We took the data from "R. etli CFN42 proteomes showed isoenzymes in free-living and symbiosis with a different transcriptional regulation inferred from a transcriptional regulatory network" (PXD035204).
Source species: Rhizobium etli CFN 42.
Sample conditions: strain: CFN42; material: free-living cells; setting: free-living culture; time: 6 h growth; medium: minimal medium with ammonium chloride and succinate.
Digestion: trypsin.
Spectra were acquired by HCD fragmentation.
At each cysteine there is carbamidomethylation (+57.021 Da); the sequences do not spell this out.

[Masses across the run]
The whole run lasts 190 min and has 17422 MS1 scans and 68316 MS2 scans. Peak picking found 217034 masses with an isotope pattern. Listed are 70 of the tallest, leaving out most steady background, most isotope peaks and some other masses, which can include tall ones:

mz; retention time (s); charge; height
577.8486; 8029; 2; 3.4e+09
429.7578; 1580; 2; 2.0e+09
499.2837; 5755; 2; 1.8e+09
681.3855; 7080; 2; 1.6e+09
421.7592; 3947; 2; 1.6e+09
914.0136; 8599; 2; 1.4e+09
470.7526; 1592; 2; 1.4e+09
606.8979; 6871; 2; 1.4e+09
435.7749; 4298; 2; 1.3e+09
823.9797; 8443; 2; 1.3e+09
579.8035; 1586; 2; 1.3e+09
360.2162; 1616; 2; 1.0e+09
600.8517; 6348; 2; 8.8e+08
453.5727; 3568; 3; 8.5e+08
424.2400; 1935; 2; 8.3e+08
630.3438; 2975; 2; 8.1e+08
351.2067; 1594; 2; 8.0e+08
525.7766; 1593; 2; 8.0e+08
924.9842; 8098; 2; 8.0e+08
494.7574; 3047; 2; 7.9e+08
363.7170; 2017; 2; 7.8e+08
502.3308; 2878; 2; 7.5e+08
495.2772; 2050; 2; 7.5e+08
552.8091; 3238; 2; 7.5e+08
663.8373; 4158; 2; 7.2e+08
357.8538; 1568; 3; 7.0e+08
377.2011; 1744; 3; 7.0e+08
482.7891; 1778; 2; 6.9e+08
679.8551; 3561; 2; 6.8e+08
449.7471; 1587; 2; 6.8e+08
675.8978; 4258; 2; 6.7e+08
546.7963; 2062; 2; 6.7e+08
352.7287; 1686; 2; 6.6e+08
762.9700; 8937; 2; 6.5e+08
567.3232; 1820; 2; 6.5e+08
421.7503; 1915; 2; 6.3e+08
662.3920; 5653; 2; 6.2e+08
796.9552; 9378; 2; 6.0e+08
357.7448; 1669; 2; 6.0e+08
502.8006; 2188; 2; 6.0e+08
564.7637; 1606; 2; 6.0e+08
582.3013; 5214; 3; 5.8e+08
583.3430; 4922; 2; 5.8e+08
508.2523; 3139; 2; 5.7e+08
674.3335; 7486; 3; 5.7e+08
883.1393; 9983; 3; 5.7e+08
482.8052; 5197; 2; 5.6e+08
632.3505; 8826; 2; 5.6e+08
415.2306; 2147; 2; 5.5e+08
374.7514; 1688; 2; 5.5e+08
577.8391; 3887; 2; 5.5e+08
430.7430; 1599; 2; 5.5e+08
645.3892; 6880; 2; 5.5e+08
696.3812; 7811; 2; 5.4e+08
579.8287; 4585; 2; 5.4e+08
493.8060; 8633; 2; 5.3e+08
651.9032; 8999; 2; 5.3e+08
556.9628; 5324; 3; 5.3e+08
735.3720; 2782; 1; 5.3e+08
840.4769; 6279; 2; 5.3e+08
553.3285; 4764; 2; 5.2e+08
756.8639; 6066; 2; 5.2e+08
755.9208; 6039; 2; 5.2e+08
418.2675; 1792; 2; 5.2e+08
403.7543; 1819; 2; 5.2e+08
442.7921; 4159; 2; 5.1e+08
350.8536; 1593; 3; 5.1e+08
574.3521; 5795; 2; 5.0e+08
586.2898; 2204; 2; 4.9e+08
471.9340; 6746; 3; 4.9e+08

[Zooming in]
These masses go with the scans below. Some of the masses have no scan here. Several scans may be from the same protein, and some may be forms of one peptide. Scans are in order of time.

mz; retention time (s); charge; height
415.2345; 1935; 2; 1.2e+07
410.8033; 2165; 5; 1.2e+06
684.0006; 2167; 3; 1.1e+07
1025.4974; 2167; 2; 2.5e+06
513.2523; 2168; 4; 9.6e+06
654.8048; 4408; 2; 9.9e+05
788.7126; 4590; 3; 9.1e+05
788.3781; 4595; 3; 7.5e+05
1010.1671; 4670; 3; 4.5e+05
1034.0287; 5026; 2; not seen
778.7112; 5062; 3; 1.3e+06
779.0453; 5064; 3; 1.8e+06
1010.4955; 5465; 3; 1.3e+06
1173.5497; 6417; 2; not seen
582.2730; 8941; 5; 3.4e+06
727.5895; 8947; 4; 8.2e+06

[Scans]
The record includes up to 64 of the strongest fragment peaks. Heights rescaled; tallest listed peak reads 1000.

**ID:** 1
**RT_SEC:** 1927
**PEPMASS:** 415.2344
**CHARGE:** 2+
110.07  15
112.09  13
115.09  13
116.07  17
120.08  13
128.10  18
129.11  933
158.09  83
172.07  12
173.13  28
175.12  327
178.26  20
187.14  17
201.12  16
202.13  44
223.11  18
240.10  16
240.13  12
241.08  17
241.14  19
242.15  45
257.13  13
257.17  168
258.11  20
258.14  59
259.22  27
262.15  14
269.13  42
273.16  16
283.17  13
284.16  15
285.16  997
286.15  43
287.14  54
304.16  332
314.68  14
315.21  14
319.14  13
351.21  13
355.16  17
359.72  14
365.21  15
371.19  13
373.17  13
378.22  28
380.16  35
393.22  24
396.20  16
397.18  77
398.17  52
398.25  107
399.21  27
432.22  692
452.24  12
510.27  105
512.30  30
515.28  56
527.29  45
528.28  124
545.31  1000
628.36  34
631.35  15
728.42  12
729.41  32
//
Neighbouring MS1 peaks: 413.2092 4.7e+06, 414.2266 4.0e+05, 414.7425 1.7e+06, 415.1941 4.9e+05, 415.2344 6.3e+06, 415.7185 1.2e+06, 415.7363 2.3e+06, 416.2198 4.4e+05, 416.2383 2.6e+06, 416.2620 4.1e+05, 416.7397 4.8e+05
Labelled peaks: -
Rank 1: not identified

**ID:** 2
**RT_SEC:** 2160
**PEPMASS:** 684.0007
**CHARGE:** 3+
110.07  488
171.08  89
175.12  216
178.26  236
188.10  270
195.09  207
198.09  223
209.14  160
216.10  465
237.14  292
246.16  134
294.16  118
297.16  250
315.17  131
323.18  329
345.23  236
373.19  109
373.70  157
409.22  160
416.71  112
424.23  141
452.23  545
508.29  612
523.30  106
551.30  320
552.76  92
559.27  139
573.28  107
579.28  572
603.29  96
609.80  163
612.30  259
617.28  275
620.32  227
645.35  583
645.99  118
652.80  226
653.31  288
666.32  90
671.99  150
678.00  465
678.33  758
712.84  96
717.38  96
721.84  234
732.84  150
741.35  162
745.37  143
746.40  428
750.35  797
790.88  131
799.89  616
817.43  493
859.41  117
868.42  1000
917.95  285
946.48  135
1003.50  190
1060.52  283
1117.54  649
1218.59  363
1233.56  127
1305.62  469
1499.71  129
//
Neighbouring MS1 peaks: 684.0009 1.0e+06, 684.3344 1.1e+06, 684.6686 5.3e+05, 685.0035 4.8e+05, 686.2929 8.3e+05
Labelled peaks: 110.07 immonium H, 175.12 y1, 188.10 a2, 195.09 int(GH), 198.09 b2-H2O, 209.14 int(VH-CO), 216.10 b2, 237.14 int(VH), 246.16 y2, 294.16 int(HVG), 297.16 b3-H2O, 315.17 b3, 323.18 y5++, 345.23 y3, 373.19 b7++, 373.70 y6++, 409.22 y7++, 416.71 b8++, 424.23 a4, 452.23 b4, 508.29 y4, 523.30 a5, 551.30 b5, 552.76 b12++, 559.27 y11++, 579.28 y17+++, 609.80 y12++, 612.30 y18+++, 617.28 b13++, 645.35 y5, 645.99 y19+++, 652.80 b14++, 653.31 y13++, 678.00 precursor-H2O+++, 678.33 precursor-NH3+++, 712.84 y14-H2O++, 717.38 a7, 721.84 y14++, 741.35 y15-H2O++, 745.37 b7, 746.40 y6, 750.35 y15++, 790.88 y16-H2O++, 799.89 y16++, 817.43 y7, 859.41 y17-H2O++, 868.42 y17++, 917.95 y18++, 946.48 y8, 1003.50 y9, 1060.52 y10, 1117.54 y11, 1218.59 y12, 1233.56 b13, 1305.62 y13, 1499.71 y15
Rank 1: NTVHVGHSTGGGEATHYVAR (confidence 99%)

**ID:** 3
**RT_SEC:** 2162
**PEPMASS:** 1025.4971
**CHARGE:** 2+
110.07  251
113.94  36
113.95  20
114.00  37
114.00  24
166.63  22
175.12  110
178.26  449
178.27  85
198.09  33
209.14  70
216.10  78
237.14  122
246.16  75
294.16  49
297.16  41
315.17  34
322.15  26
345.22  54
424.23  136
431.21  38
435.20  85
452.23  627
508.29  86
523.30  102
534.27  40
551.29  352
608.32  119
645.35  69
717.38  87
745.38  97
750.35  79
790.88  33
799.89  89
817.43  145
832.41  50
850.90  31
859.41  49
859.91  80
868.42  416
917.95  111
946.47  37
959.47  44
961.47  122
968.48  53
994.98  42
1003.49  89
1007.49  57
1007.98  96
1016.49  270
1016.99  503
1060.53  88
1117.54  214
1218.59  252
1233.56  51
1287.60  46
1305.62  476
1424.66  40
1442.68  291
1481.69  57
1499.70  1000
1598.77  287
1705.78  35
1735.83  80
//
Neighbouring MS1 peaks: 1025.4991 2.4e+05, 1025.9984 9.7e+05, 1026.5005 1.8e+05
The same neutral mass as scan 2, at another charge and at about the same time. The peaks in common include scan 2's y11, y12, y13, y15, y15++, y16++, y17++ and y18++.
Labelled peaks: 110.07 immonium H, 175.12 y1, 198.09 b2-H2O, 209.14 int(VH-CO), 216.10 b2, 237.14 int(VH), 246.16 y2, 294.16 int(HVG), 297.16 b3-H2O, 315.17 b3, 345.22 y3, 424.23 a4, 431.21 int(HVGH), 435.20 b4-NH3, 452.23 b4, 508.29 y4, 523.30 a5, 534.27 b5-NH3, 551.29 b5, 608.32 b6, 645.35 y5, 717.38 a7, 745.38 b7, 750.35 y15++, 790.88 y16-H2O++, 799.89 y16++, 817.43 y7, 832.41 b8, 859.41 y17-H2O++, 859.91 y17-NH3++, 868.42 y17++, 917.95 y18++, 946.47 y8, 959.47 y19-H2O++, 968.48 y19++, 1003.49 y9, 1016.49 precursor-H2O++, 1016.99 precursor-NH3++, 1060.53 y10, 1117.54 y11, 1218.59 y12, 1233.56 b13, 1287.60 y13-H2O, 1305.62 y13, 1424.66 y14-H2O, 1442.68 y14, 1481.69 y15-H2O, 1499.70 y15, 1598.77 y16, 1705.78 b17, 1735.83 y17
Rank 1: NTVHVGHSTGGGEATHYVAR (confidence 99%)

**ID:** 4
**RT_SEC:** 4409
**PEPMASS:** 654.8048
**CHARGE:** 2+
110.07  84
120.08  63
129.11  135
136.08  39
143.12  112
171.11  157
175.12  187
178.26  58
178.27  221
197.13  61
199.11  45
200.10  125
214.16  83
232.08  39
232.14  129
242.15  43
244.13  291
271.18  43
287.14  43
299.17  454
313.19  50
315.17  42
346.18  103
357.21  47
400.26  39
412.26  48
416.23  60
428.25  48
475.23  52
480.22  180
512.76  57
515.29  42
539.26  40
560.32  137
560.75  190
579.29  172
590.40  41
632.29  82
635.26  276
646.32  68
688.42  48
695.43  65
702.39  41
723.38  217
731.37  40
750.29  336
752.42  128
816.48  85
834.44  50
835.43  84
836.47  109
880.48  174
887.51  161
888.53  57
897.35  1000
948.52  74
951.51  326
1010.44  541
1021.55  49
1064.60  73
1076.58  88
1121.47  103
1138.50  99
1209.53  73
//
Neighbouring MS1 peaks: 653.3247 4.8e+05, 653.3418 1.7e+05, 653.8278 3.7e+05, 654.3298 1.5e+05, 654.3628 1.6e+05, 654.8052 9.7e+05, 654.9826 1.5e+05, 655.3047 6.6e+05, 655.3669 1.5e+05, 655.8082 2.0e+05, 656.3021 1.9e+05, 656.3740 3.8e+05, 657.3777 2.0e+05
Labelled peaks: 120.08 immonium F, 143.12 a2, 171.11 b2, 175.12 y1, 200.10 int(AQ), 214.16 int(QI-CO), 242.15 int(QI), 271.18 a3, 299.17 b3, 313.19 int(AQI), 346.18 y3, 412.26 b4, 475.23 y4, 560.75 y9-H2O++, 635.26 y5, 750.29 y6, 897.35 y7, 1010.44 y8, 1121.47 y9-NH3, 1138.50 y9, 1209.53 y10
Rank 1: VAQIFDCEGNR (confidence 99%)

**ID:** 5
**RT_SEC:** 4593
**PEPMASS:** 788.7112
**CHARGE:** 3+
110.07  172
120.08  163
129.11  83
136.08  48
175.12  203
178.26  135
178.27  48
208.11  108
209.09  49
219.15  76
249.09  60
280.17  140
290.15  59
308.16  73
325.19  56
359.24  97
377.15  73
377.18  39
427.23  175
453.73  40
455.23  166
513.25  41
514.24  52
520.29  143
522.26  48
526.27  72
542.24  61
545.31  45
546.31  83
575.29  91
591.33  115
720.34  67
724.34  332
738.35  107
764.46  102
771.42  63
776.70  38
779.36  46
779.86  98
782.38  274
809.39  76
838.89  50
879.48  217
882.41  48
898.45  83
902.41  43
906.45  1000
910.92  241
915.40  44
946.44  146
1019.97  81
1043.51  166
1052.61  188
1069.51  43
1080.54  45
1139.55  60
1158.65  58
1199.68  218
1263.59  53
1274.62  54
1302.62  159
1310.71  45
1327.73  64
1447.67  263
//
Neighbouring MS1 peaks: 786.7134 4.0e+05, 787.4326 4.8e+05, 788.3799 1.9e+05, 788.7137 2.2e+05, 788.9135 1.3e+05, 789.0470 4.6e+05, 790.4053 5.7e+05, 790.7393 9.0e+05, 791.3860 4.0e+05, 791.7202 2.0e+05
Labelled peaks: 110.07 immonium H, 120.08 immonium F, 136.08 immonium Y, 175.12 y1, 208.11 b2-H2O, 209.09 b2-NH3, 308.16 b3-NH3, 325.19 b3, 453.73 y8++, 455.23 b4-NH3, 513.25 y9-H2O++, 522.26 y9++, 526.27 b5-NH3, 542.24 int(PSGYH), 575.29 y5, 720.34 y6-H2O, 724.34 y13++, 738.35 y6, 779.36 y14-H2O++, 779.86 y14-NH3++, 782.38 precursor-H2O+++, 809.39 y7, 838.89 y15++, 882.41 y16++, 898.45 b9-H2O, 902.41 y17-NH3++, 906.45 y8, 910.92 y17++, 946.44 y18++, 1019.97 y19++, 1043.51 y9, 1069.51 y20++, 1139.55 b12-H2O, 1263.59 y11, 1302.62 b13-H2O, 1447.67 y13
Rank 1: QPVFAGSTQPSGYHPAYGQSQR as its M+1 isotope (confidence 99%)

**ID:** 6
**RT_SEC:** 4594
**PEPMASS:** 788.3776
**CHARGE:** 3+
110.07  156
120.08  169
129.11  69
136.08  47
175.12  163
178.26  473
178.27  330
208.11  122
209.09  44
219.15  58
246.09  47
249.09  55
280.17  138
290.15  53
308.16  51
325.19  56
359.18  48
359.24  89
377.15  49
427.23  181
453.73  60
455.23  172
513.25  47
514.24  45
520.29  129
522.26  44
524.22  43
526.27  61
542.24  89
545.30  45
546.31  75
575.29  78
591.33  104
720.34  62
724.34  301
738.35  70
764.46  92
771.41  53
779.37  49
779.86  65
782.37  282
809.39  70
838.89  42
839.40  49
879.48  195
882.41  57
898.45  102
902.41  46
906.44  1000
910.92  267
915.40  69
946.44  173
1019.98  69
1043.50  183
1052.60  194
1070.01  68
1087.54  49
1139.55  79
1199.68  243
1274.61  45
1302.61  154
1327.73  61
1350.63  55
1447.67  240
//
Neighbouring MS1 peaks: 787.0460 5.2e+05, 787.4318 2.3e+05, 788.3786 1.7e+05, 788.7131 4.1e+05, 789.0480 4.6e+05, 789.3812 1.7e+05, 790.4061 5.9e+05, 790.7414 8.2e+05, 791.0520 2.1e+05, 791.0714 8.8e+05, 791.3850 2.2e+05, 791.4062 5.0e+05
Labelled peaks: 110.07 immonium H, 120.08 immonium F, 136.08 immonium Y, 175.12 y1, 208.11 b2-H2O, 209.09 b2-NH3, 308.16 b3-NH3, 325.19 b3, 453.73 y8++, 455.23 b4-NH3, 513.25 y9-H2O++, 522.26 y9++, 526.27 b5-NH3, 542.24 int(PSGYH), 575.29 y5, 720.34 y6-H2O, 724.34 y13++, 738.35 y6, 779.37 y14-H2O++, 779.86 y14-NH3++, 782.37 precursor-H2O+++, 809.39 y7, 838.89 y15++, 839.40 y15++ M+1, 882.41 y16++, 898.45 b9-H2O, 902.41 y17-NH3++, 906.44 y8, 910.92 y17++, 946.44 y18++, 1019.98 y19++, 1043.50 y9, 1139.55 b12-H2O, 1302.61 b13-H2O, 1350.63 y12, 1447.67 y13
Rank 1: QPVFAGSTQPSGYHPAYGQSQR (confidence 99%)

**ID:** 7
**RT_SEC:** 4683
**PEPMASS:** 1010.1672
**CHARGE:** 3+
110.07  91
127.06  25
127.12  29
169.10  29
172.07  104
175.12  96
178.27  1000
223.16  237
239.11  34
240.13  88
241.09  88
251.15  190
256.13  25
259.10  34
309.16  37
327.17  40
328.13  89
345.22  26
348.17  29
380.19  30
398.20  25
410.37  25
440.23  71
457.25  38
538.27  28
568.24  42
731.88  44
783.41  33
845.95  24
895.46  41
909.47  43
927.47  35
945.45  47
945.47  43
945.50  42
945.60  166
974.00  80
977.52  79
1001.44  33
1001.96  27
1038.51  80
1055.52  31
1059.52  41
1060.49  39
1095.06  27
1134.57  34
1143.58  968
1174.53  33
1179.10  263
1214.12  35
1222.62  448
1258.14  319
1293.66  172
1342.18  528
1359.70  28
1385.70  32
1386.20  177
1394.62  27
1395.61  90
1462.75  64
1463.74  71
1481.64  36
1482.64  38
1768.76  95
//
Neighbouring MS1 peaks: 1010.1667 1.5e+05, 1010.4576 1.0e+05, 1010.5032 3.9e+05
Labelled peaks: 169.10 int(PA), 172.07 b2, 175.12 y1, 240.13 int(PAA), 241.09 b3-H2O, 256.13 int(SPA), 259.10 b3, 309.16 int(PTQ-H2O), 327.17 int(PTQ), 328.13 b4-H2O, 398.20 int(PAASA), 440.23 y4-NH3, 457.25 y4, 568.24 b7-NH3, 731.88 y16++, 783.41 y7, 909.47 y19++, 927.47 y9, 974.00 y20++, 1038.51 y21++, 1055.52 y11, 1095.06 y22++, 1134.57 y23-H2O++, 1143.58 y23++, 1179.10 y24++, 1222.62 y25++, 1258.14 y26++, 1293.66 y27++, 1342.18 y28++, 1385.70 y29++, 1462.75 y16, 1463.74 y16 M+1
Rank 1: NGSSPAASAPIEEQARPPAAAGAGSPTQPGQR (confidence 99%)

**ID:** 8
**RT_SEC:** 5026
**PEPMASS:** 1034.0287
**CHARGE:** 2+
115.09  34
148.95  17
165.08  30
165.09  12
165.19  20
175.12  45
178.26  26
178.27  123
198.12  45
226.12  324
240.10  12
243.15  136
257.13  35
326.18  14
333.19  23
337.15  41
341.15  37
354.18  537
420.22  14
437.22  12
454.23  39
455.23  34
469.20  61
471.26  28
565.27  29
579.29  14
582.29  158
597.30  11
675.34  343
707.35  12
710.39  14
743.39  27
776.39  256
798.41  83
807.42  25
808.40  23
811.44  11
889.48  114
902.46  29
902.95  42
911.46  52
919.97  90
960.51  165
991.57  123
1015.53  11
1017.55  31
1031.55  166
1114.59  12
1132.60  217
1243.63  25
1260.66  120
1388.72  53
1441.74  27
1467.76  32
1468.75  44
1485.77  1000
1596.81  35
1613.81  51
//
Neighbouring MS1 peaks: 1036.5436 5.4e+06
Labelled peaks: 175.12 y1, 198.12 int(PQ-CO), 226.12 int(PQ), 257.13 int(QQ), 333.19 y3, 341.15 int(DPQ), 354.18 int(PQQ), 420.22 y4, 454.23 b4, 455.23 int(PQQT), 469.20 int(DPQQ), 565.27 b5-NH3, 579.29 int(PQQPQ), 582.29 b5, 597.30 int(PQQTAA), 675.34 y7, 707.35 int(PQQPQQ), 743.39 y15++, 776.39 y8, 798.41 y16-H2O++, 807.42 y16++, 889.48 y9, 911.46 y18-NH3++, 919.97 y18++, 960.51 y10, 1031.55 y11, 1114.59 y12-H2O, 1132.60 y12, 1243.63 y13-NH3, 1260.66 y13, 1388.72 y14, 1467.76 y15-H2O, 1468.75 y15-NH3, 1485.77 y15, 1596.81 y16-NH3, 1613.81 y16
Rank 1: LDPQQPQQTAALTPSASSAR (confidence 99%)

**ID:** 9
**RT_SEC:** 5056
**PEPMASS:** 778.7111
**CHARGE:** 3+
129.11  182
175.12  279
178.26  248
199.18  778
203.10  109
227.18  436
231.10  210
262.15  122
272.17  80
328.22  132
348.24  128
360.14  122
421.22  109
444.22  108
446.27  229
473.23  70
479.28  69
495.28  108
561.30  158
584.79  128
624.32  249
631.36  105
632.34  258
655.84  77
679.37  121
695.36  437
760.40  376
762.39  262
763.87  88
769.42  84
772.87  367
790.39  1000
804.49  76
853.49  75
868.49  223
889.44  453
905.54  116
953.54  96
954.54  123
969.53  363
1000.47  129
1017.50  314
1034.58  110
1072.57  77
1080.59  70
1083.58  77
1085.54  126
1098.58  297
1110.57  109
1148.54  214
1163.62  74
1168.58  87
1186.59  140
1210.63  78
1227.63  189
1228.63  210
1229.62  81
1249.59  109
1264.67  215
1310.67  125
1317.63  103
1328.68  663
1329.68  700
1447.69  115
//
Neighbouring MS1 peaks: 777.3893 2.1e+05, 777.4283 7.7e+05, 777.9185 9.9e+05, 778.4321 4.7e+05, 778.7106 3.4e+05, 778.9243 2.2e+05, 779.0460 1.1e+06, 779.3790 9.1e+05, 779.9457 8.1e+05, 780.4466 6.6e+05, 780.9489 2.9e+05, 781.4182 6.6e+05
Labelled peaks: 175.12 y1, 262.15 y2, 421.22 b3, 444.22 b9++, 446.27 y4, 561.30 y5, 584.79 b12-H2O++, 632.34 y6, 760.40 y7, 762.39 a8, 763.87 y14-H2O++, 772.87 y14++, 790.39 b8, 889.44 y8, 1000.47 y9-NH3, 1017.50 y9, 1085.54 b11, 1148.54 y10, 1168.58 b12-H2O, 1186.59 b12, 1249.59 y11, 1317.63 b13, 1447.69 y13
Rank 1: TYRPGSGAPPTTMQEQADALSR (confidence 99%)

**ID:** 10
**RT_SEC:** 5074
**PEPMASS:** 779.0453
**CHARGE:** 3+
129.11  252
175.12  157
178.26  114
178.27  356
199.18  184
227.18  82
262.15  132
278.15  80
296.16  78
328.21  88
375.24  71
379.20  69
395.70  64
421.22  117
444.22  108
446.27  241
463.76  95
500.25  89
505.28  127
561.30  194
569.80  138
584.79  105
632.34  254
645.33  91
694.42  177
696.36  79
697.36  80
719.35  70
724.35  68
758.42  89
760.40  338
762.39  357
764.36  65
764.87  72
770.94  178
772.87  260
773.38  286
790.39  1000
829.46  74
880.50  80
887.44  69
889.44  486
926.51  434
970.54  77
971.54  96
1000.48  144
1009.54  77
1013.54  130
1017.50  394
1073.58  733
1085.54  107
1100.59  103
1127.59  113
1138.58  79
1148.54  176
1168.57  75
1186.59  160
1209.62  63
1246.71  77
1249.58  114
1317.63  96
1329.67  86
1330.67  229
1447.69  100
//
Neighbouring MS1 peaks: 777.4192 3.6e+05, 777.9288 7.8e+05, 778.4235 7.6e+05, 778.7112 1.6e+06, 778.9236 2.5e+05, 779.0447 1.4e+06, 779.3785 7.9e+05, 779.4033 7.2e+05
Labelled peaks: 175.12 y1, 262.15 y2, 278.15 int(PPT-H2O), 296.16 int(PPT), 375.24 y3, 395.70 b8++, 421.22 b3, 444.22 b9++, 446.27 y4, 500.25 y9-H2O++, 561.30 y5, 584.79 b12-H2O++, 632.34 y6, 719.35 b7, 724.35 y13++, 760.40 y7, 762.39 a8, 764.36 y14-NH3++, 772.87 y14++, 773.38 y14++ M+1, 790.39 b8, 887.44 b9, 889.44 y8, 1000.48 y9-NH3, 1017.50 y9, 1085.54 b11, 1148.54 y10, 1168.57 b12-H2O, 1186.59 b12, 1249.58 y11, 1317.63 b13, 1447.69 y13
Rank 1: TYRPGSGAPPTTMQEQADALSR as its M+1 isotope (confidence 99%)

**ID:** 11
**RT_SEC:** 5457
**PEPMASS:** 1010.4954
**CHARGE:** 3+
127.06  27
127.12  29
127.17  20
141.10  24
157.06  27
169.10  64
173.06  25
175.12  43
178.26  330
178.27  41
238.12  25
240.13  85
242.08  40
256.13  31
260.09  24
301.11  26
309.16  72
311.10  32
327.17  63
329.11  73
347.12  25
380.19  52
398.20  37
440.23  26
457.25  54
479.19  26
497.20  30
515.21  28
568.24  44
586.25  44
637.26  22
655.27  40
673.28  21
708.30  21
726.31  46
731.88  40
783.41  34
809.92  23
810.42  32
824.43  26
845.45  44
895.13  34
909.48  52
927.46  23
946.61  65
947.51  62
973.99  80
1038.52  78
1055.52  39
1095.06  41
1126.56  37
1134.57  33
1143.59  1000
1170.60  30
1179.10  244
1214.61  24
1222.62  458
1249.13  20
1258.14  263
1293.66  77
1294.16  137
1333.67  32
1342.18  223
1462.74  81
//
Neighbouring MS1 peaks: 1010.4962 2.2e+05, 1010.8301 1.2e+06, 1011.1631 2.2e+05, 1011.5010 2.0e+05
Against scan 7, this peptide measures about 0.98 Da heavier. The peaks in common include that scan's y21++, y22++, y23++, y24++, y25++, y26++, y27++ and y28++. Moved by the same mass: that scan's b2 to 173.06, b3 to 260.09.
Labelled peaks: 141.10 int(PA-CO), 169.10 int(PA), 173.06 b2, 175.12 y1, 238.12 int(SPA-H2O), 240.13 int(PAA), 242.08 b3-H2O, 256.13 int(SPA), 260.09 b3, 309.16 int(PTQ-H2O), 327.17 int(PTQ), 329.11 b4-H2O, 347.12 b4, 398.20 int(PAASA), 440.23 y4-NH3, 457.25 y4, 497.20 b6-H2O, 515.21 b6, 568.24 b7-H2O, 586.25 b7, 655.27 b8-H2O, 673.28 b8, 726.31 b9-H2O, 731.88 y16++, 783.41 y7, 809.92 y17++, 810.42 y17++ M+1, 845.45 y18++, 909.48 y19++, 927.46 y9, 973.99 y20++, 1038.52 y21++, 1055.52 y11, 1095.06 y22++, 1126.56 y12, 1134.57 y23-H2O++, 1143.59 y23++, 1170.60 y24-NH3++, 1179.10 y24++, 1222.62 y25++, 1249.13 y26-H2O++, 1258.14 y26++, 1293.66 y27++, 1294.16 y27++ M+1, 1333.67 y28-NH3++, 1342.18 y28++, 1462.74 y16
Rank 1: N(+0.98)GSSPAASAPIEEQARPPAAAGAGSPTQPGQR (confidence 99%)

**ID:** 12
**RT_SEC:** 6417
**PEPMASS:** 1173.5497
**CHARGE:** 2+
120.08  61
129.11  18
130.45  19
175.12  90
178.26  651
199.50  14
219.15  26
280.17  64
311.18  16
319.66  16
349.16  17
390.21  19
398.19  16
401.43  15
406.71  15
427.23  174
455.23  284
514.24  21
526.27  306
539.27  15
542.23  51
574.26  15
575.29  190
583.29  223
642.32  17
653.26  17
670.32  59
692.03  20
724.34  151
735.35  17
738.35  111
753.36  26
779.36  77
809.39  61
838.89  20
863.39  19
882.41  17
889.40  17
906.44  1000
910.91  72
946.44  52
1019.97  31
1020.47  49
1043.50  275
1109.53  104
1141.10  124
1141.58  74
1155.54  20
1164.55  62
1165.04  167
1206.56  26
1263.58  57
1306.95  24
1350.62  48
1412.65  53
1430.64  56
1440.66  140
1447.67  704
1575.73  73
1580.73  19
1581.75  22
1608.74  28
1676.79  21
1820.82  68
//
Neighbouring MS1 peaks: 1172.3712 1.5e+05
Compared with scan 6, this peptide measures about 17.03 Da lighter. The peaks in common include that scan's y12, y13, y13++, y15++, y16++, y17++, y18++ and y19++.
Labelled peaks: 120.08 immonium F, 175.12 y1, 280.17 a3, 390.21 y3, 427.23 a4, 455.23 b4, 526.27 b5, 542.23 int(PSGYH), 575.29 y5, 583.29 b6, 642.32 a7, 670.32 b7, 724.34 y13++, 738.35 y6, 753.36 b8-H2O, 779.36 y14-H2O++, 809.39 y7, 838.89 y15++, 882.41 y16++, 906.44 y8, 910.91 y17++, 946.44 y18++, 1019.97 y19++, 1020.47 y19++ M+1, 1043.50 y9, 1109.53 y21-NH3++, 1164.55 precursor-H2O++, 1165.04 precursor-NH3++, 1206.56 y10, 1263.58 y11, 1350.62 y12, 1430.64 y13-NH3, 1440.66 b14, 1447.67 y13, 1575.73 y14, 1608.74 b16, 1676.79 y15, 1820.82 y17
Rank 1: (-17.03)-QPVFAGSTQPSGYHPAYGQSQR (confidence 99%)

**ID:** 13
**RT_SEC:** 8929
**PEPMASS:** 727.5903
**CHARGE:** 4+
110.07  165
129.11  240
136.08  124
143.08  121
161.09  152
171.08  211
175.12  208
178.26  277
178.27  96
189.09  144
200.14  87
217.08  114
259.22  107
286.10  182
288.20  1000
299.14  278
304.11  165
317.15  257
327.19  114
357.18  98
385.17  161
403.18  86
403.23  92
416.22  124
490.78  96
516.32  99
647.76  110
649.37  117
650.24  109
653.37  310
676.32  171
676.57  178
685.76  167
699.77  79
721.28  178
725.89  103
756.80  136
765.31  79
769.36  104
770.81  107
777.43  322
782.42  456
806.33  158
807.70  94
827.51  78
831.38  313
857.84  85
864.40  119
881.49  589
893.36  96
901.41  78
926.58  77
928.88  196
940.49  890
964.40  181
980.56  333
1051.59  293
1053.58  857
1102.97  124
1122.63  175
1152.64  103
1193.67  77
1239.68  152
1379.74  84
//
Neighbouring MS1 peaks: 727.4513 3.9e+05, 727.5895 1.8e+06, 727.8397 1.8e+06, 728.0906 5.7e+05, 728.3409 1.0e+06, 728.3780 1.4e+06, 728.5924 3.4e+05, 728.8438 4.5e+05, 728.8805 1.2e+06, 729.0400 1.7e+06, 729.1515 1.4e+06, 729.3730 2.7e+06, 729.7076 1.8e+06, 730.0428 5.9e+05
Labelled peaks: 110.07 immonium H, 136.08 immonium Y, 143.08 int(AA), 161.09 a2, 171.08 b2-H2O, 175.12 y1, 189.09 b2, 288.20 y2, 299.14 b3-H2O, 317.15 b3, 327.19 y5++, 403.23 y3, 416.22 b4, 490.78 y8++, 516.32 y4, 647.76 b12++, 653.37 y5, 725.89 y14++, 769.36 y21+++, 782.42 y6, 807.70 y22+++, 831.38 y23+++, 857.84 b16++, 864.40 y24+++, 881.49 y7, 893.36 b17++, 928.88 b18++, 964.40 b19++, 980.56 y8, 1051.59 y9, 1122.63 y10, 1193.67 y11, 1379.74 y13
Rank 1: STQVADGHDMDHYAADAAAVVEHLDLR (confidence 99%)
Likely co-fragmented peptide: TDSVLYQDFLVR/2 at m/z 728.38, with 217.08 b2, 304.11 b3, 403.18 b4, 649.37 y5, 777.43 y6, 940.49 y7, 1053.58 y8, 1152.64 y9, 1239.68 y10

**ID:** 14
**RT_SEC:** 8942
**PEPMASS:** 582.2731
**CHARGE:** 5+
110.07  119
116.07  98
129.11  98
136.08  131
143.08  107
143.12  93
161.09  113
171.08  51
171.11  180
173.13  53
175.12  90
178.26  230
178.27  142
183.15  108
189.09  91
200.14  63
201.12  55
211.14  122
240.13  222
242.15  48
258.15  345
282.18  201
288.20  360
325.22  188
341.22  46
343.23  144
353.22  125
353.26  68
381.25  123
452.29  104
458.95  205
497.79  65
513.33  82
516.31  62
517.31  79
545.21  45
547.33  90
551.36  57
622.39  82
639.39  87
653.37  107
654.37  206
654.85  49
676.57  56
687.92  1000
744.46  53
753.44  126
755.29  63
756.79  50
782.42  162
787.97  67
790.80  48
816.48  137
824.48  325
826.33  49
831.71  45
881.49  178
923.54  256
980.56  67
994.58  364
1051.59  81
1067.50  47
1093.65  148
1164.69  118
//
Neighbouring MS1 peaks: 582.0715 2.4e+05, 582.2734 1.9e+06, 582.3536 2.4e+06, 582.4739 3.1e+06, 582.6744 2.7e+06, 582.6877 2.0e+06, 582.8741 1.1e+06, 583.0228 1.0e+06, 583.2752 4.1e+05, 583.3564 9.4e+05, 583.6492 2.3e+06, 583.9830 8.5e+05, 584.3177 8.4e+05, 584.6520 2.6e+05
The same neutral mass as scan 13, at another charge and at about the same time. Shared peaks include scan 13's y1, y2, y4, y5, y6, y7, y8 and y9.
Labelled peaks: 110.07 immonium H, 136.08 immonium Y, 161.09 a2, 171.08 b2-H2O, 175.12 y1, 189.09 b2, 288.20 y2, 516.31 y4, 653.37 y5, 654.85 y12++, 782.42 y6, 881.49 y7, 980.56 y8, 1051.59 y9
Rank 1: STQVADGHDMDHYAADAAAVVEHLDLR (confidence 90%)
Likely co-fragmented peptide: LGSLPLAVAVAVHQTIR/3 at m/z 582.35, with 171.11 b2, 258.15 b3, 517.31 y4, 654.37 y5, 753.44 y6, 824.48 y7, 923.54 y8, 994.58 y9, 1093.65 y10, 1164.69 y11

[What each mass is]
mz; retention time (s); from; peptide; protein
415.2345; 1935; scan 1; unknown; -
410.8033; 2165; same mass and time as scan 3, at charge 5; NTVHVGHSTGGGEATHYVAR; Probable chloride peroxidase protein (Q2K741)
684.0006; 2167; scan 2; NTVHVGHSTGGGEATHYVAR; Probable chloride peroxidase protein (Q2K741)
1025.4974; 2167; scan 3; NTVHVGHSTGGGEATHYVAR; Probable chloride peroxidase protein (Q2K741)
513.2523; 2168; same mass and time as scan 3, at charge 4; NTVHVGHSTGGGEATHYVAR; Probable chloride peroxidase protein (Q2K741)
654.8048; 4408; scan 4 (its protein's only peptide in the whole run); VAQIFDCEGNR; Enzyme related to lactoylglutathione lyase (Q2K7P2) (rests on one peptide)
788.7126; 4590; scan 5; QPVFAGSTQPSGYHPAYGQSQR as its M+1 isotope; Hypothetical conserved protein (Q2K5U7)
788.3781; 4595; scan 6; QPVFAGSTQPSGYHPAYGQSQR; Hypothetical conserved protein (Q2K5U7)
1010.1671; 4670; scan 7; NGSSPAASAPIEEQARPPAAAGAGSPTQPGQR; Hypothetical conserved protein (Q2K5U7)
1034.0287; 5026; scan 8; LDPQQPQQTAALTPSASSAR; Hypothetical conserved protein (Q2K5U7)
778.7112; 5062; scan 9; TYRPGSGAPPTTMQEQADALSR; Hypothetical conserved protein (Q2K5U7)
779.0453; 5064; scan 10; TYRPGSGAPPTTMQEQADALSR as its M+1 isotope; Hypothetical conserved protein (Q2K5U7)
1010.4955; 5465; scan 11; N(+0.98)GSSPAASAPIEEQARPPAAAGAGSPTQPGQR; Hypothetical conserved protein (Q2K5U7)
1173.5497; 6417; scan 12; (-17.03)-QPVFAGSTQPSGYHPAYGQSQR; Hypothetical conserved protein (Q2K5U7)
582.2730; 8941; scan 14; STQVADGHDMDHYAADAAAVVEHLDLR; Probable chloride peroxidase protein (Q2K741)
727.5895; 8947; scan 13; STQVADGHDMDHYAADAAAVVEHLDLR; Probable chloride peroxidase protein (Q2K741)

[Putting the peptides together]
- Scans 2, 3, 13 and 14: 2 peptides of Probable chloride peroxidase protein (RHE_CH02571, Q2K741). These scans cover residues 63-109 of its 278 residues.
- Scans 5, 6, 7, 8, 9, 10, 11 and 12: 4 peptides of Hypothetical conserved protein (RHE_CH03022, Q2K5U7). These scans cover residues 57-152 of its 273 residues.